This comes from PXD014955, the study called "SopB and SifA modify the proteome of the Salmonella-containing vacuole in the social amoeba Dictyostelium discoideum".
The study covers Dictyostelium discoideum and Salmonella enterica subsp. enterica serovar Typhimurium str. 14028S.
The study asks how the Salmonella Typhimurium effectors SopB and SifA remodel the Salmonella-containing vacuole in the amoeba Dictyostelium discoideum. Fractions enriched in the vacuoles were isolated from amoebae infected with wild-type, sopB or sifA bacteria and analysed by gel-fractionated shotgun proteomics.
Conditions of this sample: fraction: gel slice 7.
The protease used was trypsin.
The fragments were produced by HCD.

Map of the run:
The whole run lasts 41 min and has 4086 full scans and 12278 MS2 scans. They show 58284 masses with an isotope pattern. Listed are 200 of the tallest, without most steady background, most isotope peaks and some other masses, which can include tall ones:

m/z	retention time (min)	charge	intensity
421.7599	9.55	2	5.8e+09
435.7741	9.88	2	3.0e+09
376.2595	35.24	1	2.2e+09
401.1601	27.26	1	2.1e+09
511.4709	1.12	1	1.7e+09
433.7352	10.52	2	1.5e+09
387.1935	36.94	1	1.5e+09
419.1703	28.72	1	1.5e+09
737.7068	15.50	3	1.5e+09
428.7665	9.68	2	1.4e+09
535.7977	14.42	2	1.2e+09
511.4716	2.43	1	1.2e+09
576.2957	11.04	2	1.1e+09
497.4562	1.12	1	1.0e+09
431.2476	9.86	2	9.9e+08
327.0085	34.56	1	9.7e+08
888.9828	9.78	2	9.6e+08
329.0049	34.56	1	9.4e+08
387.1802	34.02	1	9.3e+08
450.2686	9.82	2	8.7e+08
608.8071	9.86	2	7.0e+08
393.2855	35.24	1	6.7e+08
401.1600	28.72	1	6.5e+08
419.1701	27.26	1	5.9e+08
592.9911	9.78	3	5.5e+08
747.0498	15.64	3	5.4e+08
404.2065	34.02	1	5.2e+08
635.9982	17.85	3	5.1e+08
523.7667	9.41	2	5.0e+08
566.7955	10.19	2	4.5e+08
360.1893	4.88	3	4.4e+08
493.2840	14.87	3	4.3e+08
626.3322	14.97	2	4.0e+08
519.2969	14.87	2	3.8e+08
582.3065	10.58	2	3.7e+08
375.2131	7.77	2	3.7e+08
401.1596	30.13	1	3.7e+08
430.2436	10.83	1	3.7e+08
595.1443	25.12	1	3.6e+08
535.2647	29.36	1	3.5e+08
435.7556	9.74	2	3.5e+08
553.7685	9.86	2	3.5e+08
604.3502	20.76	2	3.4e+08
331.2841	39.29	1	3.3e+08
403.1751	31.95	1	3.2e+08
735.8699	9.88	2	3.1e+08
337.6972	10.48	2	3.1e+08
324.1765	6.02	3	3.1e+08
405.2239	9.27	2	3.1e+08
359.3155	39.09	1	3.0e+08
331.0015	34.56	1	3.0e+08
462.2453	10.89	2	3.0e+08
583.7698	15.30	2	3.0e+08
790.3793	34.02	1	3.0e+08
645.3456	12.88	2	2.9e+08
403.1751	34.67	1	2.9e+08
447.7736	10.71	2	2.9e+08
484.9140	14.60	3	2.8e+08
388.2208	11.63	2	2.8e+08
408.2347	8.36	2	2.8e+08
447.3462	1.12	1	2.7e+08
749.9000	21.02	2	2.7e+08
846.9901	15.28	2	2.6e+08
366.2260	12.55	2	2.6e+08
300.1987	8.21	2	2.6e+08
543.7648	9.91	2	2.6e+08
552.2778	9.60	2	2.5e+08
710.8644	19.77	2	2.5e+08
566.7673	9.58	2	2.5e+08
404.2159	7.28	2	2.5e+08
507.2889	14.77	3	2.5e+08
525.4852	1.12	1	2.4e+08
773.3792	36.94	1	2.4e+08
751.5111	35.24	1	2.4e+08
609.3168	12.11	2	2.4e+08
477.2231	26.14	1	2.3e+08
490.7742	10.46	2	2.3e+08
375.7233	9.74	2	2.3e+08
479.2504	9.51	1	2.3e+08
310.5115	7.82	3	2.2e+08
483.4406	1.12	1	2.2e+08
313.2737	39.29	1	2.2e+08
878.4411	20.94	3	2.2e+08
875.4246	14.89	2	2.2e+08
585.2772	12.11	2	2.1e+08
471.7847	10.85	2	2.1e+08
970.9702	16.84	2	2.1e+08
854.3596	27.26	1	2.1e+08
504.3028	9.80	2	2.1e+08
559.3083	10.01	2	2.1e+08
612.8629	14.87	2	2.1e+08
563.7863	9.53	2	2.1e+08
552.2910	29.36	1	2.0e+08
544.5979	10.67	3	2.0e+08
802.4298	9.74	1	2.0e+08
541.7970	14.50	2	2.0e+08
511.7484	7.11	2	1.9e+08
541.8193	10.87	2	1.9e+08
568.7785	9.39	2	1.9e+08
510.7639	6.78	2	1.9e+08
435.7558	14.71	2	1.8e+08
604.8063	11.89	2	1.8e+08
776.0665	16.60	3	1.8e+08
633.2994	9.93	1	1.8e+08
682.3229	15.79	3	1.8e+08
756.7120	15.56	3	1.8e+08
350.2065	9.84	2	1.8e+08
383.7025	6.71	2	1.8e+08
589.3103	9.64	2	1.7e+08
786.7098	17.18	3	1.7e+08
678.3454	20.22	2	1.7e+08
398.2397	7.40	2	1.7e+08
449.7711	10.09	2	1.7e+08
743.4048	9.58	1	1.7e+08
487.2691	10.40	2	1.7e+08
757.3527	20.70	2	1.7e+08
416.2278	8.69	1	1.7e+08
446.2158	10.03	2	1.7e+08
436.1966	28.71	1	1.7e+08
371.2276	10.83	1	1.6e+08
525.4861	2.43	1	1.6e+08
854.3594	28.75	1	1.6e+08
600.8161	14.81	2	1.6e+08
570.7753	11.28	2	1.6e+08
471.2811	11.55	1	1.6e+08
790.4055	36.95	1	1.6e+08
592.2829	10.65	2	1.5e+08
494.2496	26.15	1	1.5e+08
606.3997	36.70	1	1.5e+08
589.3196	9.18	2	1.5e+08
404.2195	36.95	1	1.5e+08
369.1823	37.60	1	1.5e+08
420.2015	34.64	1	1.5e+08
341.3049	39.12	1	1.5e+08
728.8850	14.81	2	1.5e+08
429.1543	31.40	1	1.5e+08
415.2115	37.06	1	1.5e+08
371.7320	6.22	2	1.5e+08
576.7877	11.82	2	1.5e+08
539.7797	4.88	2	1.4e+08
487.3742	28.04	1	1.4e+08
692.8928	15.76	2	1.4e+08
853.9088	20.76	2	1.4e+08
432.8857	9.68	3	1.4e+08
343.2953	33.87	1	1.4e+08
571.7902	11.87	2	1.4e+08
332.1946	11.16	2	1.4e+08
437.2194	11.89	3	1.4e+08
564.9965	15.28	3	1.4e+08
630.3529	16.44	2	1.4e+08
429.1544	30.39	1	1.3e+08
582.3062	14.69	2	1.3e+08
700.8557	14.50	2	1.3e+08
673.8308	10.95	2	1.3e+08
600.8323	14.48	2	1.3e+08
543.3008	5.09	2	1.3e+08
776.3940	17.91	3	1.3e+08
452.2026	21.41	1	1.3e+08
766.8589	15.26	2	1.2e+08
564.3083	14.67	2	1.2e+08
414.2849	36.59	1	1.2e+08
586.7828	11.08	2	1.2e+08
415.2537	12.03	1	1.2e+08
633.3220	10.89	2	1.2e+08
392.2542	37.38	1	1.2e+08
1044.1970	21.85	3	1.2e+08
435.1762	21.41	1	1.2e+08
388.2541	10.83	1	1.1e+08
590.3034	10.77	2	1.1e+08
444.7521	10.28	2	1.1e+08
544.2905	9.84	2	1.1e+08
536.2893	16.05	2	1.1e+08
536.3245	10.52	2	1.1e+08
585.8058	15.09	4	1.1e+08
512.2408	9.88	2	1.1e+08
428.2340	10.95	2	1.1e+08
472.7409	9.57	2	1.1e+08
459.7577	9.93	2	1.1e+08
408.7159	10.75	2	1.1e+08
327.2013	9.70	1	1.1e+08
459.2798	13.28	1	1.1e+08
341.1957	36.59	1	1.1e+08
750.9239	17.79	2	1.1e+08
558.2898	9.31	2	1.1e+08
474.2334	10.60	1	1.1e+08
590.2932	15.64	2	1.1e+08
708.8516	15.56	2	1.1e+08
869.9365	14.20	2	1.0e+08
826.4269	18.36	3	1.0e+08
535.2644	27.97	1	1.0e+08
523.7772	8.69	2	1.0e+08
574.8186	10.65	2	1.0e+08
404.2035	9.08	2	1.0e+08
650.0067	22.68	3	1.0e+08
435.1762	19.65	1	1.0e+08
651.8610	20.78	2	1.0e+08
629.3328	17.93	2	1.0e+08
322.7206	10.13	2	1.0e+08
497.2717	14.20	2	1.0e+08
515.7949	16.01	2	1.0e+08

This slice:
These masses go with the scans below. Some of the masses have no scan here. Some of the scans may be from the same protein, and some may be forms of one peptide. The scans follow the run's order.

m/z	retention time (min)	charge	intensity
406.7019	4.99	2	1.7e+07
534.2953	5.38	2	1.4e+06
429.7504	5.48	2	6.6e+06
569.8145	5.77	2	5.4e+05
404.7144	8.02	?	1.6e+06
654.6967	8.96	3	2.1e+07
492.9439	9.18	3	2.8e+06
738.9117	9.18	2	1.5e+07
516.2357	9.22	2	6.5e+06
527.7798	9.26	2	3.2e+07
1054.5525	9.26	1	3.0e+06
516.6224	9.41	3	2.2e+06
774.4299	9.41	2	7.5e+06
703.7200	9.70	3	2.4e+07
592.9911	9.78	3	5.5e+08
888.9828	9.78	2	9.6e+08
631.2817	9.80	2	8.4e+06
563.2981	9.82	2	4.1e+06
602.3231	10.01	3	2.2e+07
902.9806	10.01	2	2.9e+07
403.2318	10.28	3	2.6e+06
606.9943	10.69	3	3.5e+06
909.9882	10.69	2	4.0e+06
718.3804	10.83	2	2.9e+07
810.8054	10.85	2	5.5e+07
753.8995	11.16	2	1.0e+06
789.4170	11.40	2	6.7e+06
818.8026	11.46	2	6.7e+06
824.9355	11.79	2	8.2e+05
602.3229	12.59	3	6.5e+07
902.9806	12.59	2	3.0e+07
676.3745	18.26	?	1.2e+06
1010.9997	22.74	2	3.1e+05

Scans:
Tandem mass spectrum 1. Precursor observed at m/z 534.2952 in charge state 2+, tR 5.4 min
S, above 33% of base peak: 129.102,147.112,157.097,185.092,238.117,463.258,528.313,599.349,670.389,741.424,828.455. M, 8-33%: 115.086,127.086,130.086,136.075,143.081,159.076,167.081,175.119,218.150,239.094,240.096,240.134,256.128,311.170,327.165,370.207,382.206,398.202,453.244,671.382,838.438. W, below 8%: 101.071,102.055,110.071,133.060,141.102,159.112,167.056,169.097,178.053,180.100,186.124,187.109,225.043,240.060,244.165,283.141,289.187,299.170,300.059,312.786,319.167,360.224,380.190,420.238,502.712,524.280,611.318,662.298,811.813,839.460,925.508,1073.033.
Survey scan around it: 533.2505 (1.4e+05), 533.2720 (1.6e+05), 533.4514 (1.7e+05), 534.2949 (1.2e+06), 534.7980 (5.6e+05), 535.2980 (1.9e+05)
Likeliest peptide: AAPSAAAPAAAAK [0.99]
Matched peaks: a2 = 115.086, y1-H2O = 129.102, y1-NH3 = 130.086, internal AP-CO = 141.102, b2 = 143.081, y1 = 147.112, internal PS-CO = 157.097, internal SA = 159.076, internal PS-H2O = 167.081, internal AP = 169.097, internal PS = 185.092, y2 = 218.150, internal APS-H2O = 238.117, b3 = 240.134, internal APS = 256.128, y3 = 289.187, a4 = 299.170, internal AAAP = 311.170, b4 = 327.165, y4 = 360.224, a5 = 370.207, b5-H2O = 380.190, internal PAAAA = 382.206, b5 = 398.202, y11^2 = 463.258, y6 = 528.313, y7 = 599.349, y8 = 670.389, y9 = 741.424, y10 = 828.455, y11 = 925.508

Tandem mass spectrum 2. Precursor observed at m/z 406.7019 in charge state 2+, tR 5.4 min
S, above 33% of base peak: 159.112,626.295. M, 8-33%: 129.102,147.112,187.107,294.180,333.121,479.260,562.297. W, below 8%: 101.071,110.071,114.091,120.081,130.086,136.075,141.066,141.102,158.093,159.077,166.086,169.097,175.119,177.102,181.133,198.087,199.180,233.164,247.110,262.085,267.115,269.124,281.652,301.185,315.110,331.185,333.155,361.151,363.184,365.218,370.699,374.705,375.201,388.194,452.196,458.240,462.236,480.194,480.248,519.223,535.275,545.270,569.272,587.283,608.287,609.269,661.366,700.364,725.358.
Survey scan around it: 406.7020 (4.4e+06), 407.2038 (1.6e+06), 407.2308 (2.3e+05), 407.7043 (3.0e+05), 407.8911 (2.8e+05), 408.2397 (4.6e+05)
Likeliest peptide: SVM[+15.9949]NAFK [0.99]
Matched peaks: imm F = 120.081, y1-H2O = 129.102, y1-NH3 = 130.086, y1 = 147.112, a2 = 159.112, b2-H2O = 169.097, b2 = 187.107, internal VM[+15.9949] = 247.110, internal M[+15.9949]N = 262.085, y2 = 294.180, y6-CH4SO^2 = 331.185, internal M[+15.9949]NA = 333.121, internal NAF = 333.155, internal VM[+15.9949]N = 361.151, y6^2 = 363.184, y3 = 365.218, p-CH4SO^2 = 374.705, y4-NH3 = 462.236, y4 = 479.260, internal M[+15.9949]NAF = 480.194, b5 = 519.223, y5-CH4SO = 562.297, y5-NH3 = 609.269, y5 = 626.295, y6-CH4SO = 661.366, y6 = 725.358

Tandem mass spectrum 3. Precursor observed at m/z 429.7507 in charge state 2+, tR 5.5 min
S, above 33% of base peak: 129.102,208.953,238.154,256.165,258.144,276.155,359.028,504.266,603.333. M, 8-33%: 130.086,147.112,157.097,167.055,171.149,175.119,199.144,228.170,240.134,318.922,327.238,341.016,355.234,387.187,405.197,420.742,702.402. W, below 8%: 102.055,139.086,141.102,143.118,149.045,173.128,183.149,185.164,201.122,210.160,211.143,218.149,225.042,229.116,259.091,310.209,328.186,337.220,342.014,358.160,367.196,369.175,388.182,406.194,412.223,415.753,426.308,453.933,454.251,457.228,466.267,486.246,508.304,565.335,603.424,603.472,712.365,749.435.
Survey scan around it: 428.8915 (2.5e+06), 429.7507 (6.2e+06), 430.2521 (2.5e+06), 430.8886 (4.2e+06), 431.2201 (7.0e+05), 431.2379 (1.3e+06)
Likeliest peptide: [+27.9949]-KVVVEEK [0.85] / none of these [0.15]
Matched peaks: imm E = 102.055, a1 = 129.102, y1-NH3 = 130.086, y1 = 147.112, b1 = 157.097, internal VV-CO = 171.149, internal VV = 199.144, internal VE-CO = 201.122, a2 = 228.170, internal VE = 229.116, b2-H2O = 238.154, b2 = 256.165, y2-H2O = 258.144, internal EE = 259.091, y2 = 276.155, a3 = 327.238, internal VVE = 328.186, b3-H2O = 337.220, b3 = 355.234, internal VEE = 358.160, y3-H2O = 387.187, y3 = 405.197, p-H2O^2 = 420.742, internal VVEE = 457.228, y4 = 504.266, b5-H2O = 565.335, y5 = 603.333, y6 = 702.402

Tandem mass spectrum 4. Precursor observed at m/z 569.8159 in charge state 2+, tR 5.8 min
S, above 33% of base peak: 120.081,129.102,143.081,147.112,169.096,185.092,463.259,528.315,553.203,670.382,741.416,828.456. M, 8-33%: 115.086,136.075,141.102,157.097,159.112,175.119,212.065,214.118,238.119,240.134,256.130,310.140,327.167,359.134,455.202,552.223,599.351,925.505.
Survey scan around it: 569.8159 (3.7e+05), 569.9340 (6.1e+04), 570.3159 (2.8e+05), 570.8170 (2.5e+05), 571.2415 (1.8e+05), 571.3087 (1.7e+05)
Compared with scan 1, this peptide measures about 71.04 Da heavier. Shared peaks include scan 1's y1, y6, y7, y8, y9, y10, y11 and y11^2.
Likeliest peptide: AAAPSAAAPAAAAK [0.99]
Matched peaks: a2 = 115.086, y1-H2O = 129.102, internal AP-CO = 141.102, b2 = 143.081, y1 = 147.112, internal PS-CO = 157.097, internal AP = 169.096, internal PS = 185.092, b3 = 214.118, internal APS-H2O = 238.119, internal AAP = 240.134, internal APS = 256.130, internal AAPS = 327.167, y11^2 = 463.259, y6 = 528.315, y7 = 599.351, y8 = 670.382, y9 = 741.416, y10 = 828.456, y11 = 925.505

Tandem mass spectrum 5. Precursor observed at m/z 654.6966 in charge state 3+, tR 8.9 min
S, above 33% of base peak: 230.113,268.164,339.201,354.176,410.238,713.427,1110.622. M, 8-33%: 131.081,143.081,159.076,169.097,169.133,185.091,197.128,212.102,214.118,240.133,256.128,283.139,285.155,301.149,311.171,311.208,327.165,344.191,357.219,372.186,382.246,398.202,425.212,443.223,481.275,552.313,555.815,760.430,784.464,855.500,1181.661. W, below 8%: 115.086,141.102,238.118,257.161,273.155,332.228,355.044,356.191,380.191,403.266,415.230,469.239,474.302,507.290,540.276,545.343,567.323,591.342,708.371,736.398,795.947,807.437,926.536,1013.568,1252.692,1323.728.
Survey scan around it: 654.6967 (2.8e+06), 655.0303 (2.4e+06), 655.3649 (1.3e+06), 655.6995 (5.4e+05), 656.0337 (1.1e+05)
Likeliest peptide: SAAAAAPVAAAPSAAAPAAAAK[+57.0215]K [0.70] / SAAAAAPVAAAPSAAAPAAAAKK[+57.0215] [0.05] / none of these [0.25]
The doubt is over which residue is modified.
Matched peaks under the best match: internal AA-CO = 115.086, a2 = 131.081, internal AP-CO = 141.102, internal AA = 143.081, b2 = 159.076, internal AP = 169.097, internal PV-CO = 169.133, internal PS = 185.091, internal PV = 197.128, b3-H2O = 212.102, internal AAA = 214.118, b3 = 230.113, internal APS-H2O = 238.118, internal AAP = 240.133, internal APS = 256.128, internal AK[+57.0215] = 257.161, internal APV = 268.164, a4 = 273.155, b4-H2O = 283.139, internal AAAA = 285.155, b4 = 301.149, internal AAAP = 311.171, internal AAPS = 327.165, y2 = 332.228, internal AAPV = 339.201, a5 = 344.191, b5-H2O = 354.176, y7^2 = 357.219, b5 = 372.186, internal PSAAA = 398.202, y3 = 403.266, internal PVAAA = 410.238, a6 = 415.230, b6-H2O = 425.212, b6 = 443.223, y4 = 474.302, y11^2 = 507.290, b7 = 540.276, y5 = 545.343, y12^2 = 555.815, internal PAAAAK[+57.0215] = 567.323, y7 = 713.427, y17^2 = 760.430, y8 = 784.464, y18^2 = 795.947, y9 = 855.500, y10 = 926.536, y11 = 1013.568, y12 = 1110.622, y13 = 1181.661, y14 = 1252.692, y15 = 1323.728

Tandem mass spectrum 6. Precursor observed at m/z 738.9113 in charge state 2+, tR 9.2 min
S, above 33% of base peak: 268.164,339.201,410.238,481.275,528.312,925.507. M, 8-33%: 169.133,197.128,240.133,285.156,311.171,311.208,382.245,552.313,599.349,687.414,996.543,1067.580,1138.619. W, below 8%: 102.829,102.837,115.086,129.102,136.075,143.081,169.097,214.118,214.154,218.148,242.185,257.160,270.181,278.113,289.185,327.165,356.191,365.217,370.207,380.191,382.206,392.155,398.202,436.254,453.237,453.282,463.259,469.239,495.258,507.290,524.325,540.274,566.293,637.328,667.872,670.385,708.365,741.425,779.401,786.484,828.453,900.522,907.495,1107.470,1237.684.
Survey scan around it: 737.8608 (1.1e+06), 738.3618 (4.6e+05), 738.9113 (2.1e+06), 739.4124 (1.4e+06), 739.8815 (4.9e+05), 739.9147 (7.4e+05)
Compared with scan 4, this peptide measures about 338.19 Da heavier. Recurring here: that scan's b2, y6, y7, y8, y9, y10, y11 and y11^2. Moved by the same mass: scan 4's b3 to 552.313 (b7 here).
Likeliest peptide: AAPVAAAPSAAAPAAAAK [0.99]
Matched peaks: a2 = 115.086, y1-H2O = 129.102, b2 = 143.081, internal AP = 169.097, internal PV-CO = 169.133, internal PV = 197.128, internal AAA = 214.118, y2 = 218.148, b3 = 240.133, internal APV = 268.164, internal AAAA = 285.156, y3 = 289.185, internal AAAP = 311.171, a4 = 311.208, internal AAPS = 327.165, b4 = 339.201, internal PAAAA = 382.206, a5 = 382.245, internal PSAAA = 398.202, b5 = 410.238, a6 = 453.282, y11^2 = 463.259, b6 = 481.275, internal PSAAAP = 495.258, internal PVAAAP = 507.290, y6 = 528.312, b7 = 552.313, y7 = 599.349, y16^2 = 667.872, y8 = 670.385, y9 = 741.425, y10 = 828.453, y11-H2O = 907.495, y11 = 925.507, y12 = 996.543, y13 = 1067.580, y14 = 1138.619, y15 = 1237.684

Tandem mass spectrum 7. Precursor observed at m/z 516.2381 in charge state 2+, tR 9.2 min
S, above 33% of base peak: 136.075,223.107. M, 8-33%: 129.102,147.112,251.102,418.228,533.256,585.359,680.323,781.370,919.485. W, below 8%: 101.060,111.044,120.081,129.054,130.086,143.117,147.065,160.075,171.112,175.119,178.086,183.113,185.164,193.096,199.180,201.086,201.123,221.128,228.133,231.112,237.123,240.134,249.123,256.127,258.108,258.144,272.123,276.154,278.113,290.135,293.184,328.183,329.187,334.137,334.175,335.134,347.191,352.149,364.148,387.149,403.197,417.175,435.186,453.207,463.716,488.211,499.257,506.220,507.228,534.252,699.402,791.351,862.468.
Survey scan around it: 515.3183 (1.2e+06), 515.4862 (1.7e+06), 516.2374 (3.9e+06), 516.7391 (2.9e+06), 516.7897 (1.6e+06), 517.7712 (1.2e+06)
Likeliest peptide: SYTFDAAEK [0.99]
Matched peaks: imm F = 120.081, y1-H2O = 129.102, y1-NH3 = 130.086, imm Y = 136.075, y1 = 147.112, internal AE = 201.086, internal TF-CO = 221.128, a2 = 223.107, internal TF-H2O = 231.112, internal TF = 249.123, b2 = 251.102, internal DAA = 258.108, y2-H2O = 258.144, internal AAE = 272.123, y2 = 276.154, b3-H2O = 334.137, y3 = 347.191, b3 = 352.149, internal TFD = 364.148, internal DAAE = 387.149, y4 = 418.228, internal TFDA = 435.186, y8-H2O^2 = 463.716, p-H2O^2 = 507.228, y5 = 533.256, y6 = 680.323, y7 = 781.370

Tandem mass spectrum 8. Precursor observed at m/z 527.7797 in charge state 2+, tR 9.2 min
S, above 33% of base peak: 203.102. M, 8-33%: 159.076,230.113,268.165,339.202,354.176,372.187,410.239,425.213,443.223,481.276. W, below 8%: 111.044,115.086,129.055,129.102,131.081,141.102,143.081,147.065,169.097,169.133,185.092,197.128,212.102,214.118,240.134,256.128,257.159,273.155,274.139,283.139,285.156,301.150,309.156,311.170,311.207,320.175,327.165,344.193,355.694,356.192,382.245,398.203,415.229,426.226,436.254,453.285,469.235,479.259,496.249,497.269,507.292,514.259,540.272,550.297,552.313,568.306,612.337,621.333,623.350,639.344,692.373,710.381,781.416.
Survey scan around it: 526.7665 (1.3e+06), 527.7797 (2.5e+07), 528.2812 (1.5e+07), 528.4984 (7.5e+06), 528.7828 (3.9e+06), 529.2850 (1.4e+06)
Likeliest peptide: SAAAAAPVAAAPS [0.99]
Matched peaks: internal AA-CO = 115.086, a2 = 131.081, internal AP-CO = 141.102, internal AA = 143.081, b2 = 159.076, internal AP = 169.097, internal PV-CO = 169.133, y2-H2O = 185.092, internal PV = 197.128, y2 = 203.102, b3-H2O = 212.102, internal AAA = 214.118, b3 = 230.113, internal AAP = 240.134, y3-H2O = 256.128, internal APV = 268.165, a4 = 273.155, y3 = 274.139, b4-H2O = 283.139, internal AAAA = 285.156, b4 = 301.150, internal AAAP = 311.170, y4-H2O = 327.165, internal AAPV = 339.202, a5 = 344.193, b5-H2O = 354.176, b5 = 372.187, y5-H2O = 398.203, internal PVAAA = 410.239, a6 = 415.229, b6-H2O = 425.213, b6 = 443.223, y6-H2O = 497.269, internal PVAAAP = 507.292, b7 = 540.272, y7 = 612.337, b8-H2O = 621.333, b8 = 639.344, b9-H2O = 692.373, b9 = 710.381, b10 = 781.416

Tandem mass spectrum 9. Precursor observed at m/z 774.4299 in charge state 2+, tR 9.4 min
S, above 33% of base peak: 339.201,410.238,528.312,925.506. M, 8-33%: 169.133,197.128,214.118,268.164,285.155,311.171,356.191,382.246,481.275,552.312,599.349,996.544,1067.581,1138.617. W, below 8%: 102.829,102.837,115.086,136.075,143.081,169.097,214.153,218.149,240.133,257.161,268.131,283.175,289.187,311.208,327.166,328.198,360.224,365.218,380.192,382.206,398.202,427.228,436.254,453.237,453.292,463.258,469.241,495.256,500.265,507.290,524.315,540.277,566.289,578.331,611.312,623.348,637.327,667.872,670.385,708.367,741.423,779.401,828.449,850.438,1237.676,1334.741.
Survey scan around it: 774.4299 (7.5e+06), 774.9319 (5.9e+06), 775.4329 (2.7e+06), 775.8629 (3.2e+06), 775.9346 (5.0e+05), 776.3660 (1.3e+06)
Relative to scan 6, this peptide measures about 71.04 Da heavier. Shared peaks include that scan's y10, y11, y11^2, y12, y13, y14, y15 and y16^2. Moved by the same mass: scan 6's b3 to 311.171 (b4 here), b4 to 410.238 (b5 here), b5 to 481.275 (b6 here), b6 to 552.312 (b7 here), b7 to 623.348 (b8 here).
Likeliest peptide: AAAPVAAAPSAAAPAAAAK [0.99]
Matched peaks: a2 = 115.086, b2 = 143.081, internal AP = 169.097, internal PV-CO = 169.133, internal PV = 197.128, b3 = 214.118, y2 = 218.149, internal AAP = 240.133, internal APV = 268.164, a4 = 283.175, internal AAAA = 285.155, y3 = 289.187, b4 = 311.171, internal AAPS = 327.166, internal AAPV = 339.201, y4 = 360.224, internal PAAAA = 382.206, a5 = 382.246, internal PSAAA = 398.202, b5 = 410.238, y11^2 = 463.258, b6 = 481.275, internal PSAAAP = 495.256, internal PVAAAP = 507.290, a7 = 524.315, y6 = 528.312, b7 = 552.312, y7 = 599.349, b8 = 623.348, y16^2 = 667.872, y8 = 670.385, y9 = 741.423, y10 = 828.449, y11 = 925.506, y12 = 996.544, y13 = 1067.581, y14 = 1138.617, y15 = 1237.676, y16 = 1334.741

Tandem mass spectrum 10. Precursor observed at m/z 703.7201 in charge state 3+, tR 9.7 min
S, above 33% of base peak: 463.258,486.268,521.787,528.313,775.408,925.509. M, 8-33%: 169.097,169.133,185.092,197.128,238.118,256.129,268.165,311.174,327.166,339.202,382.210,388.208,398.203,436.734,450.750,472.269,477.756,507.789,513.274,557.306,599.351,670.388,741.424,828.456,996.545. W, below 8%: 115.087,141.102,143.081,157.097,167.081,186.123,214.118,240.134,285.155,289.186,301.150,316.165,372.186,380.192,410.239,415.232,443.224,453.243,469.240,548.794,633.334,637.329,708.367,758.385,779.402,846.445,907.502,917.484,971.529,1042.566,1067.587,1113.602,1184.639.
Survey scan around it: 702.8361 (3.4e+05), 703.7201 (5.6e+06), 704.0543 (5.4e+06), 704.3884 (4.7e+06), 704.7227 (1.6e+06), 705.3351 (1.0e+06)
Likeliest peptide: FK[+57.0215]SAAAAAPVAAAPSAAAPAAAAK [0.40] / [+57.0215]-FKSAAAAAPVAAAPSAAAPAAAAK [0.15] / none of these [0.45]
The doubt is over which residue is modified.
Matched peaks under the best match: internal AA-CO = 115.087, internal AP-CO = 141.102, internal AA = 143.081, internal PS-CO = 157.097, internal PS-H2O = 167.081, internal AP = 169.097, internal PV-CO = 169.133, internal PS = 185.092, internal PV = 197.128, internal AAA = 214.118, internal APS-H2O = 238.118, internal AAP = 240.134, internal APS = 256.129, internal APV = 268.165, internal AAAA = 285.155, y3 = 289.186, internal SAAA = 301.150, internal AAAP = 311.174, b2-NH3 = 316.165, internal AAPS = 327.166, internal AAPV = 339.202, internal PAAAA = 382.210, b8^2 = 388.208, internal PSAAA = 398.203, internal PVAAA = 410.239, internal K[+57.0215]SAA = 415.232, b9^2 = 436.734, y11^2 = 463.258, b10-NH3^2 = 477.756, b10^2 = 486.268, b11-NH3^2 = 513.274, b11^2 = 521.787, y6 = 528.313, b12-NH3^2 = 548.794, b12^2 = 557.306, y7 = 599.351, b6 = 633.334, y8 = 670.388, y9 = 741.424, b8-NH3 = 758.385, b8 = 775.408, y10 = 828.456, y11-H2O = 907.502, y11 = 925.509, b10 = 971.529, y12 = 996.545, b11 = 1042.566, y13 = 1067.587, b12 = 1113.602, b13 = 1184.639

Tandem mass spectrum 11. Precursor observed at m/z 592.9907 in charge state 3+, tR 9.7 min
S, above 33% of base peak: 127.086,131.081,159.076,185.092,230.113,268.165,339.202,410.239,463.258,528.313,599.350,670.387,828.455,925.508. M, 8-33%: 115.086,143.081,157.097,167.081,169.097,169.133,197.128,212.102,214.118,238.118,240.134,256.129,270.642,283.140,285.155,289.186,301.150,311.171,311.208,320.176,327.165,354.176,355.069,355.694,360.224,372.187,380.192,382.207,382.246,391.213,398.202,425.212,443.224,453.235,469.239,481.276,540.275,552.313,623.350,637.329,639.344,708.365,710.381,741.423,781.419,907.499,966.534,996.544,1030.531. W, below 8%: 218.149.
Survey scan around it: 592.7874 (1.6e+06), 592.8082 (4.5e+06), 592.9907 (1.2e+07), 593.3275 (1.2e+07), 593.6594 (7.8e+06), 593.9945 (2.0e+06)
Compared with scan 9, this peptide measures about 229.11 Da heavier. The peaks in common include scan 9's y6, y7, y8, y9, y10, y11, y11^2 and y12. Shifted by that mass: scan 9's b2 to 372.187 (b5 here), b3 to 443.224 (b6 here), b4 to 540.275 (b7 here), b5 to 639.344 (b8 here), b6 to 710.381 (b9 here).
Likeliest peptide: SAAAAAPVAAAPSAAAPAAAAK [0.99]
Matched peaks: internal AA-CO = 115.086, a2 = 131.081, internal AA = 143.081, internal PS-CO = 157.097, b2 = 159.076, internal PS-H2O = 167.081, internal AP = 169.097, internal PV-CO = 169.133, internal PS = 185.092, internal PV = 197.128, b3-H2O = 212.102, internal AAA = 214.118, y2 = 218.149, b3 = 230.113, internal APS-H2O = 238.118, internal AAP = 240.134, internal APS = 256.129, internal APV = 268.165, b4-H2O = 283.140, internal AAAA = 285.155, y3 = 289.186, b4 = 301.150, internal AAAP = 311.171, internal AAPS = 327.165, internal AAPV = 339.202, b5-H2O = 354.176, y4 = 360.224, b5 = 372.187, internal PAAAA = 382.207, internal PSAAA = 398.202, internal PVAAA = 410.239, b6-H2O = 425.212, b6 = 443.224, y11^2 = 463.258, y6 = 528.313, b7 = 540.275, y7 = 599.350, b8 = 639.344, y8 = 670.387, b9 = 710.381, y9 = 741.423, b10 = 781.419, y10 = 828.455, y11-H2O = 907.499, y11 = 925.508, y12 = 996.544

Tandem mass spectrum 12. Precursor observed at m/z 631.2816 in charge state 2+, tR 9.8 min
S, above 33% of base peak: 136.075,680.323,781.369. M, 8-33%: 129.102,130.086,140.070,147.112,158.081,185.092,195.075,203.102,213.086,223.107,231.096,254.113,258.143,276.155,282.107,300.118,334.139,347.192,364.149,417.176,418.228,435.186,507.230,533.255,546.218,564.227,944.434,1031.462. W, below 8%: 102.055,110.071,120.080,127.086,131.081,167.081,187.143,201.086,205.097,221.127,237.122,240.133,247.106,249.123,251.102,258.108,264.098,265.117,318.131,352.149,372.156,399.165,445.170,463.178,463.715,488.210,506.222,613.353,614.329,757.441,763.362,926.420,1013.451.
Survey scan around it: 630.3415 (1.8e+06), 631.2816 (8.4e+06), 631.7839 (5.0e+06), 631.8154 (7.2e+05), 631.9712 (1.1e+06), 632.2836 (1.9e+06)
Compared with scan 7, the neutral mass is about 230.09 Da heavier. Recurring here: that scan's y1, y2, y3, y4, y5, y6 and y7.
Likeliest peptide: ETSYTFDAAEK [0.99]
Matched peaks: a1 = 102.055, imm F = 120.080, y1-H2O = 129.102, y1-NH3 = 130.086, imm Y = 136.075, y1 = 147.112, internal AE = 201.086, a2 = 203.102, b2-H2O = 213.086, internal TF-CO = 221.127, internal SY-CO = 223.107, b2 = 231.096, internal YT-CO = 237.122, internal YT-H2O = 247.106, internal TF = 249.123, internal SY = 251.102, internal DAA = 258.108, y2-H2O = 258.143, internal YT = 265.117, y2 = 276.155, b3-H2O = 300.118, b3 = 318.131, internal FDA = 334.139, y3 = 347.192, internal TSY = 352.149, internal TFD = 364.149, y4 = 418.228, internal TFDA = 435.186, b4-H2O = 463.178, y8-H2O^2 = 463.715, y9-H2O^2 = 507.230, y5 = 533.255, b5-H2O = 564.227, y6 = 680.323, y7-H2O = 763.362, y7 = 781.369, y8-H2O = 926.420, y8 = 944.434, y9-H2O = 1013.451, y9 = 1031.462

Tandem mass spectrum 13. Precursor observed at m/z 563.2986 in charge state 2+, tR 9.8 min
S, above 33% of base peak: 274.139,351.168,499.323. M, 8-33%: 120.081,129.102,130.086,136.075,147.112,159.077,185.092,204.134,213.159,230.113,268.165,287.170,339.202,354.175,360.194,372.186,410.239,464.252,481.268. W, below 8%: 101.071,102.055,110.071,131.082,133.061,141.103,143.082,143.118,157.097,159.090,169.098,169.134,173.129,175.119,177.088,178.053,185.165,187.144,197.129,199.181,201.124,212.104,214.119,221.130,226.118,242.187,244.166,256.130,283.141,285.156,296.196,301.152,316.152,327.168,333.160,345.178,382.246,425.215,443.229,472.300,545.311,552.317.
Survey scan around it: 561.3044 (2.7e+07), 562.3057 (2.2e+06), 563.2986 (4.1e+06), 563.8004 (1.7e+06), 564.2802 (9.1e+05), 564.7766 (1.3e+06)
Compared with scan 8, this peptide measures about 71.04 Da heavier. The peaks in common include that scan's b2, b3, b4, b5 and b6. Moved by the same mass: scan 8's y2 to 274.139 (y3 here), y3 to 345.178 (y4 here).
Likeliest peptide: SAAAAAPVAAAPSA [0.99]
Matched peaks: a2 = 131.082, b2 = 159.077, y2 = 177.088, b3-H2O = 212.104, internal AAA = 214.119, b3 = 230.113, y3-H2O = 256.130, internal APV = 268.165, y3 = 274.139, b4-H2O = 283.141, internal AAAA = 285.156, b4 = 301.152, y4-H2O = 327.168, internal AAPV = 339.202, y4 = 345.178, b5-H2O = 354.175, b5 = 372.186, internal PVAAA = 410.239, b6-H2O = 425.215, b6 = 443.229

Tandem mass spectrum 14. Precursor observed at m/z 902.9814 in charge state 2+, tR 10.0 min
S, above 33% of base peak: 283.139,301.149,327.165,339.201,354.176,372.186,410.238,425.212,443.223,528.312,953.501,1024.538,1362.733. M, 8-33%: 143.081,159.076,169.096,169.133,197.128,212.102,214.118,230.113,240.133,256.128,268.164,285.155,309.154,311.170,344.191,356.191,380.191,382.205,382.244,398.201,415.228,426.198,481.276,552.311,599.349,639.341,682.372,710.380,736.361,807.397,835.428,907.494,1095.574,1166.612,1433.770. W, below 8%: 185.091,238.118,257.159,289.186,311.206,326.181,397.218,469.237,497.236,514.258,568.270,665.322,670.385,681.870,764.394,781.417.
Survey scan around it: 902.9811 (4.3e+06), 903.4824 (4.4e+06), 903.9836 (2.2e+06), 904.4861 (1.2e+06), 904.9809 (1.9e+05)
Compared with scan 11, the neutral mass is about 28.00 Da heavier. Recurring here: scan 11's b6, b8, b9, b10, y3, y6, y7 and y8. Shifted by that mass: scan 11's y11 to 953.501, y12 to 1024.538.
Likeliest peptide: SAAAAAPVAAAPS[+27.9949]AAAPAAAAK [0.85] / none of these [0.15]
Matched peaks: internal AA = 143.081, b2 = 159.076, internal AP = 169.096, internal PV-CO = 169.133, internal PV = 197.128, b3-H2O = 212.102, internal AAA = 214.118, b3 = 230.113, internal AAP = 240.133, internal APV = 268.164, b4-H2O = 283.139, internal AAAA = 285.155, y3 = 289.186, b4 = 301.149, internal AAAP = 311.170, internal AAPV = 339.201, a5 = 344.191, b5-H2O = 354.176, b5 = 372.186, internal PAAAA = 382.205, internal PVAAA = 410.238, a6 = 415.228, b6-H2O = 425.212, internal PS[+27.9949]AAA = 426.198, b6 = 443.223, y6 = 528.312, y7 = 599.349, b8 = 639.341, y8 = 670.385, y16^2 = 681.870, y16^2 M+1 = 682.372, b9 = 710.380, b10 = 781.417, y11 = 953.501, y12 = 1024.538, y13 = 1095.574, y14 = 1166.612, y16 = 1362.733, y17 = 1433.770

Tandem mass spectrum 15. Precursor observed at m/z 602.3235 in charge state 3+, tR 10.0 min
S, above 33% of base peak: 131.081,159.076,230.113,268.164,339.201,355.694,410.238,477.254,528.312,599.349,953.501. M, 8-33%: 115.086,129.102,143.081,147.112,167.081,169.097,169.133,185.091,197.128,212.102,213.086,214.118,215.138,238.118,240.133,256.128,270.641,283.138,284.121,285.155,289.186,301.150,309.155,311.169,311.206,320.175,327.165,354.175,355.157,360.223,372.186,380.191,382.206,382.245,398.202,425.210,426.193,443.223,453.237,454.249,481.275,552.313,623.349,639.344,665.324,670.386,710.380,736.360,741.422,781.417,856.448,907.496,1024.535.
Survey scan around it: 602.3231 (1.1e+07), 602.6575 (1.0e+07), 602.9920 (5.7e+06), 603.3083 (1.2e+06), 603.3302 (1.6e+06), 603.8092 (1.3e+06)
The same neutral mass as scan 14, in a different charge state and at about the same time. Shared peaks include that scan's b9, b10, y3, y6, y7, y8, y11 and y12.
Likeliest peptide: SAAAAAPVAAAPS[+27.9949]AAAPAAAAK [0.90]
Matched peaks: internal AA-CO = 115.086, y1-H2O = 129.102, a2 = 131.081, internal AA = 143.081, y1 = 147.112, b2 = 159.076, internal AP = 169.097, internal PV-CO = 169.133, internal PS[+27.9949]-CO = 185.091, internal PV = 197.128, b3-H2O = 212.102, internal PS[+27.9949] = 213.086, internal AAA = 214.118, b3 = 230.113, internal AAP = 240.133, internal APV = 268.164, b4-H2O = 283.138, internal APS[+27.9949] = 284.121, internal AAAA = 285.155, y3 = 289.186, b4 = 301.150, internal AAAP = 311.169, internal AAPV = 339.201, b5-H2O = 354.175, internal AAPS[+27.9949] = 355.157, y4 = 360.223, b5 = 372.186, internal PAAAA = 382.206, internal PVAAA = 410.238, b6-H2O = 425.210, b6 = 443.223, y11^2 = 477.254, y6 = 528.312, y7 = 599.349, b8 = 639.344, y8 = 670.386, b9 = 710.380, y9 = 741.422, b10 = 781.417, y10 = 856.448, y11 = 953.501, y12 = 1024.535

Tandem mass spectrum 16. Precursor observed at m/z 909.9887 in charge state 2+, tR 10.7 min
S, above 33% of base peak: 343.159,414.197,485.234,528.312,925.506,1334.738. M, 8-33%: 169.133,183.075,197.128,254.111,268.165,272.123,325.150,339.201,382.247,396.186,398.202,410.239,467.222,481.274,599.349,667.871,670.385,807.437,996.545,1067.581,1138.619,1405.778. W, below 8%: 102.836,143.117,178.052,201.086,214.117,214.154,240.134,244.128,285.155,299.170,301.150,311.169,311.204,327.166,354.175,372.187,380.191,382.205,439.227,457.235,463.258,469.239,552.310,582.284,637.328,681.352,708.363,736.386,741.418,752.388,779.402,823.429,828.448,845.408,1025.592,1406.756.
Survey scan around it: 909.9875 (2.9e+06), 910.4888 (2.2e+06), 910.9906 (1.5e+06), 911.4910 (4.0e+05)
Relative to scan 11, the neutral mass is about 42.01 Da heavier. The peaks in common include scan 11's y6, y7, y8, y9, y10, y11, y11^2 and y12. Moved by the same mass: scan 11's b2 to 201.086, b3 to 272.123, b4 to 343.159, b5 to 414.197, b6 to 485.234.
Likeliest peptide: [+42.0106]-SAAAAAPVAAAPSAAAPAAAAK [0.85] / none of these [0.15]
Matched peaks: internal PV-CO = 169.133, b2-H2O = 183.075, internal PV = 197.128, b2 = 201.086, internal AAA = 214.117, internal AAP = 240.134, a3 = 244.128, b3-H2O = 254.111, internal APV = 268.165, b3 = 272.123, internal AAAA = 285.155, internal SAAA = 301.150, internal AAAP = 311.169, b4-H2O = 325.150, internal AAPS = 327.166, internal AAPV = 339.201, b4 = 343.159, internal PAAAA = 382.205, b5-H2O = 396.186, internal PSAAA = 398.202, internal PVAAA = 410.239, b5 = 414.197, y11^2 = 463.258, b6-H2O = 467.222, b6 = 485.234, y6 = 528.312, b7 = 582.284, y7 = 599.349, y16^2 = 667.871, y8 = 670.385, b8 = 681.352, y9 = 741.418, b9 = 752.388, b10 = 823.429, y10 = 828.448, y11 = 925.506, y12 = 996.545, y13 = 1067.581, y14 = 1138.619, y16 = 1334.738, y17 = 1405.778

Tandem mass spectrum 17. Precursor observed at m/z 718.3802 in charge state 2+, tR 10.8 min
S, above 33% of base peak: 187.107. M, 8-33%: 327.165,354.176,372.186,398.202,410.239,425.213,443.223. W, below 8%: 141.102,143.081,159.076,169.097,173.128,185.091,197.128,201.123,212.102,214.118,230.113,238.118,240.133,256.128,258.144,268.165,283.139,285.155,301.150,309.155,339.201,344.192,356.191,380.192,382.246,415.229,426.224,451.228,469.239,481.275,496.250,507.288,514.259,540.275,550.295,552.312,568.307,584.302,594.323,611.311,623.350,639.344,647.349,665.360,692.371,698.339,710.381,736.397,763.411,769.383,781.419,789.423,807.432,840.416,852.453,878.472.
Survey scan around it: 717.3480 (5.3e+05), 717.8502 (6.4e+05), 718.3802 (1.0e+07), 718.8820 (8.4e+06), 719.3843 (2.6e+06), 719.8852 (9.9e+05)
Against scan 13, this peptide measures about 310.16 Da heavier. Recurring here: scan 13's b2, b3, b4, b5 and b6. Moved by the same mass: scan 13's y3 to 584.302 (y7 here).
Likeliest peptide: SAAAAAPVAAAPSAAAPA [0.99]
Matched peaks: internal AA = 143.081, b2 = 159.076, y2-H2O = 169.097, internal PS = 185.091, y2 = 187.107, internal PV = 197.128, b3-H2O = 212.102, internal AAA = 214.118, b3 = 230.113, internal APS-H2O = 238.118, y3-H2O = 240.133, internal APS = 256.128, y3 = 258.144, internal APV = 268.165, b4-H2O = 283.139, internal AAAA = 285.155, b4 = 301.150, internal AAPS = 327.165, internal AAPV = 339.201, a5 = 344.192, b5-H2O = 354.176, b5 = 372.186, internal PSAAA = 398.202, internal PVAAA = 410.239, a6 = 415.229, b6-H2O = 425.213, b6 = 443.223, y6-H2O = 469.239, internal PVAAAP = 507.288, b7 = 540.275, y7 = 584.302, b8 = 639.344, b9-H2O = 692.371, b9 = 710.381, b10-H2O = 763.411, b10 = 781.419, b11 = 852.453, y11-H2O = 878.472

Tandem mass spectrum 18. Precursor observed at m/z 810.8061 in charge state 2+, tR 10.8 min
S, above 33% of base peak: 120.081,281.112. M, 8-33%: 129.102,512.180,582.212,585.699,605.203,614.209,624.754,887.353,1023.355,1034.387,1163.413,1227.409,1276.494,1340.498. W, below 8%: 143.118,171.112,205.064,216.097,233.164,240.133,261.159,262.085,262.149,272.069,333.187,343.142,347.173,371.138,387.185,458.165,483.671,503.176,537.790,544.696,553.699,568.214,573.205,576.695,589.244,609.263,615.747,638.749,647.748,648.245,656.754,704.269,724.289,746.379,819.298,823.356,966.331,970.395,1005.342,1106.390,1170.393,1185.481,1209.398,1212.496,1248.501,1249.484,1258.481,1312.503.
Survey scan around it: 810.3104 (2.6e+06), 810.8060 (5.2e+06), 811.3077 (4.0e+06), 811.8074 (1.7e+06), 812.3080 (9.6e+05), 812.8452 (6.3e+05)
Likeliest peptide: KEESDDDM[+15.9949]GM[+15.9949]GLFD [0.99]
Matched peaks: imm F = 120.081, internal GL-CO = 143.118, internal GL = 171.112, internal M[+15.9949]G = 205.064, internal LF-CO = 233.164, b2-H2O = 240.133, internal LF = 261.159, internal GM[+15.9949]G = 262.085, y2 = 281.112, b3 = 387.185, b8^2 = 483.671, b9-H2O^2 = 503.176, b9^2 = 512.180, b10-H2O^2 = 576.695, b10^2 = 585.699, b5 = 589.244, b11-H2O^2 = 605.203, b11^2 = 614.209, b6 = 704.269, b7 = 819.298, b8 = 966.331, b9-H2O = 1005.342, b9 = 1023.355, b10-CH4SO = 1106.390, b11-CH4SO = 1163.413, b10 = 1170.393, b11-H2O = 1209.398, b11 = 1227.409, b12-CH4SO = 1276.494, a12 = 1312.503, b12 = 1340.498

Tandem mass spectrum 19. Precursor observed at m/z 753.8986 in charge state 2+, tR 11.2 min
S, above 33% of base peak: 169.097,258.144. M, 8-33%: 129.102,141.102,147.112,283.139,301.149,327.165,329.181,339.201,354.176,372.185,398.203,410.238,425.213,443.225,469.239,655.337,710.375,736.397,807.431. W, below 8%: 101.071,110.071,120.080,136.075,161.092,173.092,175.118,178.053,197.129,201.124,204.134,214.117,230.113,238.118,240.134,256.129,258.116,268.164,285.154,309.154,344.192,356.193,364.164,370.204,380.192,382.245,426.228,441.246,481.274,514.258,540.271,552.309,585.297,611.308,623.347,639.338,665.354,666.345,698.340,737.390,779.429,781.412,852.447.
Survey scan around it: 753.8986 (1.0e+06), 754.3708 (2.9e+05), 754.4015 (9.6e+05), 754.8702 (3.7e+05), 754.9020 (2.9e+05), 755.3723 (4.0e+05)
Compared with scan 17, this peptide measures about 71.04 Da heavier. Recurring here: scan 17's b4, b5, b6, b7, b8, b9, b10 and b11. Shifted by that mass: that scan's y2 to 258.144 (y3 here), y3 to 329.181 (y4 here), y7 to 655.337 (y8 here).
Likeliest peptide: SAAAAAPVAAAPSAAAPAA [0.99]
Matched peaks: internal AP-CO = 141.102, y2 = 161.092, internal AP = 169.097, internal PV = 197.129, internal AAA = 214.117, b3 = 230.113, internal APS-H2O = 238.118, y3-H2O = 240.134, internal APS = 256.129, y3 = 258.144, internal APV = 268.164, b4-H2O = 283.139, internal AAAA = 285.154, b4 = 301.149, internal AAPS = 327.165, y4 = 329.181, internal AAPV = 339.201, a5 = 344.192, b5-H2O = 354.176, b5 = 372.185, internal PSAAA = 398.203, internal PVAAA = 410.238, b6-H2O = 425.213, b6 = 443.225, b7 = 540.271, b8 = 639.338, y8 = 655.337, b9 = 710.375, b10 = 781.412, b11 = 852.447

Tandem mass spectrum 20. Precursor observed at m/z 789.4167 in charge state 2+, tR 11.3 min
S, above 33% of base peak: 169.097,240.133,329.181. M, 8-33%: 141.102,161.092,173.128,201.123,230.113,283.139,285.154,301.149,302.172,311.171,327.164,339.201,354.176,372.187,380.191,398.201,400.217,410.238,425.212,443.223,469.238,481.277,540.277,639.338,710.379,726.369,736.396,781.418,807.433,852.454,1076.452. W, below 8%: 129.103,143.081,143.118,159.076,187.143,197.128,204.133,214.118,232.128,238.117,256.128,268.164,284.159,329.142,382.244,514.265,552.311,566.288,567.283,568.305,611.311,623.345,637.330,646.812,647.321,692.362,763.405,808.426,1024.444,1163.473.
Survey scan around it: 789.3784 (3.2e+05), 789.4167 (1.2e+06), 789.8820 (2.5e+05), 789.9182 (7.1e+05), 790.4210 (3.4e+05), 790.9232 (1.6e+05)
Relative to scan 19, the neutral mass is about 71.04 Da heavier. Recurring here: that scan's b5, b6, b7, b8, b9, b10, b11 and y2. Moved by the same mass: scan 19's y3 to 329.181 (y4 here), y4 to 400.217 (y5 here), y8 to 726.369 (y9 here).
Likeliest peptide: SAAAAAPVAAAPSAAAPAAA [0.99]
Matched peaks: internal AP-CO = 141.102, y2-H2O = 143.081, b2 = 159.076, y2 = 161.092, internal AP = 169.097, internal PV = 197.128, y3-H2O = 214.118, b3 = 230.113, y3 = 232.128, internal APS-H2O = 238.117, internal AAP = 240.133, internal APS = 256.128, internal APV = 268.164, b4-H2O = 283.139, internal AAAA = 285.154, b4 = 301.149, y4-H2O = 311.171, internal AAPS = 327.164, y4 = 329.181, internal AAPV = 339.201, b5-H2O = 354.176, b5 = 372.187, internal PSAAA = 398.201, y5 = 400.217, internal PVAAA = 410.238, b6-H2O = 425.212, b6 = 443.223, b7 = 540.277, y8-H2O = 611.311, b8 = 639.338, b9 = 710.379, y9 = 726.369, b10-H2O = 763.405, b10 = 781.418, b11 = 852.454

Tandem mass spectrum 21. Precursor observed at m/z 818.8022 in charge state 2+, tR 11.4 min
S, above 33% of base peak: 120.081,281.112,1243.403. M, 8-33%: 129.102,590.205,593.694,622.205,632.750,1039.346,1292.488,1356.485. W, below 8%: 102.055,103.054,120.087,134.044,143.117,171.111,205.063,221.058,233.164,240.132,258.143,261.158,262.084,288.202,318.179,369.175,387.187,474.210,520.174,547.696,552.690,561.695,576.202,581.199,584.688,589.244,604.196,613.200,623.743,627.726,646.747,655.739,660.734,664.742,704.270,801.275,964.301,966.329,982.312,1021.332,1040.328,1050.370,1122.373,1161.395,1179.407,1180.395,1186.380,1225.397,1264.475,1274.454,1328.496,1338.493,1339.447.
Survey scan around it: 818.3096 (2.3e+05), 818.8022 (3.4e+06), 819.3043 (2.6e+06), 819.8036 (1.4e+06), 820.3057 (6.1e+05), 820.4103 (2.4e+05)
Compared with scan 18, the neutral mass is about 15.99 Da heavier. Recurring here: scan 18's b3, b5, b6 and y2. Moved by the same mass, divided by the ion's charge: that scan's b9 to 1039.346, b9^2 to 520.174, b10 to 1186.380, b10^2 to 593.694, b11 to 1243.403.
Likeliest peptide: KEESDDDM[+31.9898]GM[+15.9949]GLFD [0.90]
Matched peaks: imm E = 102.055, imm F = 120.081, y1 = 134.044, internal GL-CO = 143.117, internal GL = 171.111, internal GM[+15.9949] = 205.063, internal M[+31.9898]G = 221.058, internal LF-CO = 233.164, b2-H2O = 240.132, b2 = 258.143, internal LF = 261.158, internal GM[+15.9949]G = 262.084, y2 = 281.112, internal GLF = 318.179, b3-H2O = 369.175, b3 = 387.187, b9^2 = 520.174, b10-H2O^2 = 584.688, b5 = 589.244, b10^2 = 593.694, b11-H2O^2 = 613.200, b11^2 = 622.205, b6 = 704.270, b9-H2O = 1021.332, b9 = 1039.346, b11-CH4SO = 1179.407, b10 = 1186.380, b11-H2O = 1225.397, b11 = 1243.403, b12-CH4SO = 1292.488, a12 = 1328.496, b12-NH3 = 1339.447, b12 = 1356.485

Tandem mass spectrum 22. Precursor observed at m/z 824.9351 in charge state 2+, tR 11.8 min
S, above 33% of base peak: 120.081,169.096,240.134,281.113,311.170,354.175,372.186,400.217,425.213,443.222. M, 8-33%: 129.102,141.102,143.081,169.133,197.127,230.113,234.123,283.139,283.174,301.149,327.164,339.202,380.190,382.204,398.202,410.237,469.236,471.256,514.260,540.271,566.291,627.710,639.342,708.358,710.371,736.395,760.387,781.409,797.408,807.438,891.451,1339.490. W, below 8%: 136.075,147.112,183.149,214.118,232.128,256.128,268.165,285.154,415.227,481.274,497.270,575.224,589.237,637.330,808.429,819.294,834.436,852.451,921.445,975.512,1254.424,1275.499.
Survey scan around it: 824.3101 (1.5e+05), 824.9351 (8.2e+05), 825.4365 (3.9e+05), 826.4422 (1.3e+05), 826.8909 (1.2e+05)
Against scan 20, this peptide measures about 71.04 Da heavier. The peaks in common include that scan's b5, b6, b7, b8, b9, b10, b11 and y3. Shifted by that mass: scan 20's y4 to 400.217 (y5 here), y5 to 471.256 (y6 here), y9 to 797.408 (y10 here).
Likeliest peptide: SAAAAAPVAAAPSAAAPAAAA [0.99]
Matched peaks: y2-H2O = 143.081, y3-H2O = 214.118, b3 = 230.113, y3 = 232.128, internal AAP = 240.134, internal APS = 256.128, internal APV = 268.165, b4-H2O = 283.139, y4-H2O = 285.154, b4 = 301.149, internal AAAP = 311.170, internal AAPS = 327.164, internal AAPV = 339.202, b5-H2O = 354.175, b5 = 372.186, internal PSAAA = 398.202, y5 = 400.217, internal PVAAA = 410.237, a6 = 415.227, b6-H2O = 425.213, b6 = 443.222, y6 = 471.256, b7 = 540.271, b8 = 639.342, b9 = 710.371, b10 = 781.409, y10 = 797.408, b11-H2O = 834.436, b11 = 852.451

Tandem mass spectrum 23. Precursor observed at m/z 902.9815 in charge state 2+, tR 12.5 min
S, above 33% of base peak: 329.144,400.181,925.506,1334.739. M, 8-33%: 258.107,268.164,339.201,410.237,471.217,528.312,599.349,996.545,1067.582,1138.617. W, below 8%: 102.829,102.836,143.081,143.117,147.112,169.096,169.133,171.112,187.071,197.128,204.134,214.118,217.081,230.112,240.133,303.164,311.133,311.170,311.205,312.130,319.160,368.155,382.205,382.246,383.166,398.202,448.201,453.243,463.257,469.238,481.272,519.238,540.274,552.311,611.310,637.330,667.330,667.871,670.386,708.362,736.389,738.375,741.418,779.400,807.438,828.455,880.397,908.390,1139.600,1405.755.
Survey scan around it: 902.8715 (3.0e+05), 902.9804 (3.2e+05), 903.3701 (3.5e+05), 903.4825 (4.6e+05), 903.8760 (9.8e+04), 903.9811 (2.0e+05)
The same precursor as scan 14, but 2 min later. A modification may sit on another residue here, which would move the fragments between the two sites. The peaks in common include that scan's y6, y7 and y8.
Likeliest peptide: [+27.9949]-SAAAAAPVAAAPSAAAPAAAAK [0.90]
Matched peaks: internal AA = 143.081, internal VA-CO = 143.117, y1 = 147.112, internal AP = 169.096, internal PV-CO = 169.133, internal VA = 171.112, b2 = 187.071, internal PV = 197.128, internal AAA = 214.118, a3 = 230.112, internal AAP = 240.133, b3 = 258.107, internal APV = 268.164, b4-H2O = 311.133, internal AAAP = 311.170, b4 = 329.144, internal AAPV = 339.201, internal PAAAA = 382.205, internal PSAAA = 398.202, b5 = 400.181, internal PVAAA = 410.237, y11^2 = 463.257, b6 = 471.217, y6 = 528.312, y7 = 599.349, y16^2 = 667.871, y8 = 670.386, b9 = 738.375, y9 = 741.418, y10 = 828.455, y11 = 925.506, y12 = 996.545, y13 = 1067.582, y14 = 1138.617, y16 = 1334.739

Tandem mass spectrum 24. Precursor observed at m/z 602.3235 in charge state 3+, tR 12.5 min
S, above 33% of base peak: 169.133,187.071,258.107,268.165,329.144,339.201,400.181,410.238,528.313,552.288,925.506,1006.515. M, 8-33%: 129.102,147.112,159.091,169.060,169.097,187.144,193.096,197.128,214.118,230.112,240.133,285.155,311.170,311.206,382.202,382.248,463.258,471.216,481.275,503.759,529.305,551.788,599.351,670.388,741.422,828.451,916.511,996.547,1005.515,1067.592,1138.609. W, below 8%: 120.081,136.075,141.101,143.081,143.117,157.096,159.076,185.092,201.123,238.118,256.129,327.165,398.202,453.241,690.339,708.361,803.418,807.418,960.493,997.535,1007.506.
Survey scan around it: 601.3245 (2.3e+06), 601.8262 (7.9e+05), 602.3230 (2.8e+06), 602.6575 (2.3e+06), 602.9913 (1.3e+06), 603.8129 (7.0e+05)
The same precursor as scan 15, but 2 min later. A modification may sit on another residue here, which would move the fragments between the two sites. The peaks in common include that scan's y1, y6, y7, y8 and y9.
Likeliest peptide: [+27.9949]-SAAAAAPVAAAPSAAAPAAAAK [0.90]
Matched peaks: y1-H2O = 129.102, internal AP-CO = 141.101, internal AA = 143.081, y1 = 147.112, internal PS-CO = 157.096, a2 = 159.076, b2-H2O = 169.060, internal AP = 169.097, internal PV-CO = 169.133, internal PS = 185.092, b2 = 187.071, internal PV = 197.128, y2-NH3 = 201.123, internal AAA = 214.118, a3 = 230.112, internal APS-H2O = 238.118, internal AAP = 240.133, internal APS = 256.129, b3 = 258.107, internal APV = 268.165, internal AAAA = 285.155, internal AAAP = 311.170, internal AAPS = 327.165, b4 = 329.144, internal AAPV = 339.201, internal PSAAA = 398.202, b5 = 400.181, internal PVAAA = 410.238, y11^2 = 463.258, b6 = 471.216, y6 = 528.313, y7 = 599.351, y8 = 670.388, y9 = 741.422, y10 = 828.451, y11 = 925.506, y12 = 996.547, y14 = 1138.609

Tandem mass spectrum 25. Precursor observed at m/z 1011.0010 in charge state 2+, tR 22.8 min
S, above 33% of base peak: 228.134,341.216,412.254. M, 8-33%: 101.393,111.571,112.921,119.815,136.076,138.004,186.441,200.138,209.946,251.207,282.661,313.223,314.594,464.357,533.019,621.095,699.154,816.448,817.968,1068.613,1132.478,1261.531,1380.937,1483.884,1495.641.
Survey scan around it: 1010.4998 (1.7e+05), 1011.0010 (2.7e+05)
Likeliest peptide: NLLAISFETSYTFDAAEK selected as M+1 [0.60] / none of these [0.40]
Matched peaks: imm Y = 136.076, a2 = 200.138, b2 = 228.134, a3 = 313.223, b3 = 341.216, b4 = 412.254, y13 = 1495.641

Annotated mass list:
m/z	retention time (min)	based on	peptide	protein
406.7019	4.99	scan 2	SVM[+15.9949]NAFK	rplp0
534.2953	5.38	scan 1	AAPSAAAPAAAAK	rplp0
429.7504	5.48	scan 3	[+27.9949]-KVVVEEK	rplp0
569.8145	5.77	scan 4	AAAPSAAAPAAAAK	rplp0
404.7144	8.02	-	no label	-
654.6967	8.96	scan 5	SAAAAAPVAAAPSAAAPAAAAK[+57.0215]K (uncertain)	rplp0, if the peptide is right
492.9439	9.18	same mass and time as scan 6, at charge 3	AAPVAAAPSAAAPAAAAK	rplp0
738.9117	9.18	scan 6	AAPVAAAPSAAAPAAAAK	rplp0
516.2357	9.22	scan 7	SYTFDAAEK	rplp0
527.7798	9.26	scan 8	SAAAAAPVAAAPS	rplp0
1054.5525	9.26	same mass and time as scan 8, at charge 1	SAAAAAPVAAAPS	rplp0
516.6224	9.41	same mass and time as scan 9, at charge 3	AAAPVAAAPSAAAPAAAAK	rplp0
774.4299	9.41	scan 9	AAAPVAAAPSAAAPAAAAK	rplp0
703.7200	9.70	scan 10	FK[+57.0215]SAAAAAPVAAAPSAAAPAAAAK (only a guess)	rplp0, if the peptide is right
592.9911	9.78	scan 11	SAAAAAPVAAAPSAAAPAAAAK	rplp0
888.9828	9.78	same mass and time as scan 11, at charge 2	SAAAAAPVAAAPSAAAPAAAAK	rplp0
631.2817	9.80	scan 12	ETSYTFDAAEK	rplp0
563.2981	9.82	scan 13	SAAAAAPVAAAPSA	rplp0
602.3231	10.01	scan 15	SAAAAAPVAAAPS[+27.9949]AAAPAAAAK	rplp0
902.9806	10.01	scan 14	SAAAAAPVAAAPS[+27.9949]AAAPAAAAK	rplp0
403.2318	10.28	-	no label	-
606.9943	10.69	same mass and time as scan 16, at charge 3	[+42.0106]-SAAAAAPVAAAPSAAAPAAAAK	rplp0
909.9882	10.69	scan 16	[+42.0106]-SAAAAAPVAAAPSAAAPAAAAK	rplp0
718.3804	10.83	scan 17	SAAAAAPVAAAPSAAAPA	rplp0
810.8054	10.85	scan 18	KEESDDDM[+15.9949]GM[+15.9949]GLFD	rplp0 (or a close relative)
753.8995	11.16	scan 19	SAAAAAPVAAAPSAAAPAA	rplp0
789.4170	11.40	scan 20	SAAAAAPVAAAPSAAAPAAA	rplp0
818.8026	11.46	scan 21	KEESDDDM[+31.9898]GM[+15.9949]GLFD	rplp0 (or a close relative)
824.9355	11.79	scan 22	SAAAAAPVAAAPSAAAPAAAA	rplp0
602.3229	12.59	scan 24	[+27.9949]-SAAAAAPVAAAPSAAAPAAAAK	rplp0
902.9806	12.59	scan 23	[+27.9949]-SAAAAAPVAAAPSAAAPAAAAK	rplp0
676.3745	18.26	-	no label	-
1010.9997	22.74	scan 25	NLLAISFETSYTFDAAEK selected as M+1 (uncertain)	rplp0, if the peptide is right

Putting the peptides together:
- Scans 1, 2, 3, 4, 6, 7, 8, 9, 11, 12, 13, 14, 15, 16, 17, 18, 19, 20, 21, 22, 23 and 24: 16 peptides of Large ribosomal subunit protein uL10 (rplp0, P22685). These scans cover residues 236-242, 250-260 and 263-305 of its 305 residues. 1 of the peptides could also come from a close relative. Scans 5, 10 and 25 may belong here too.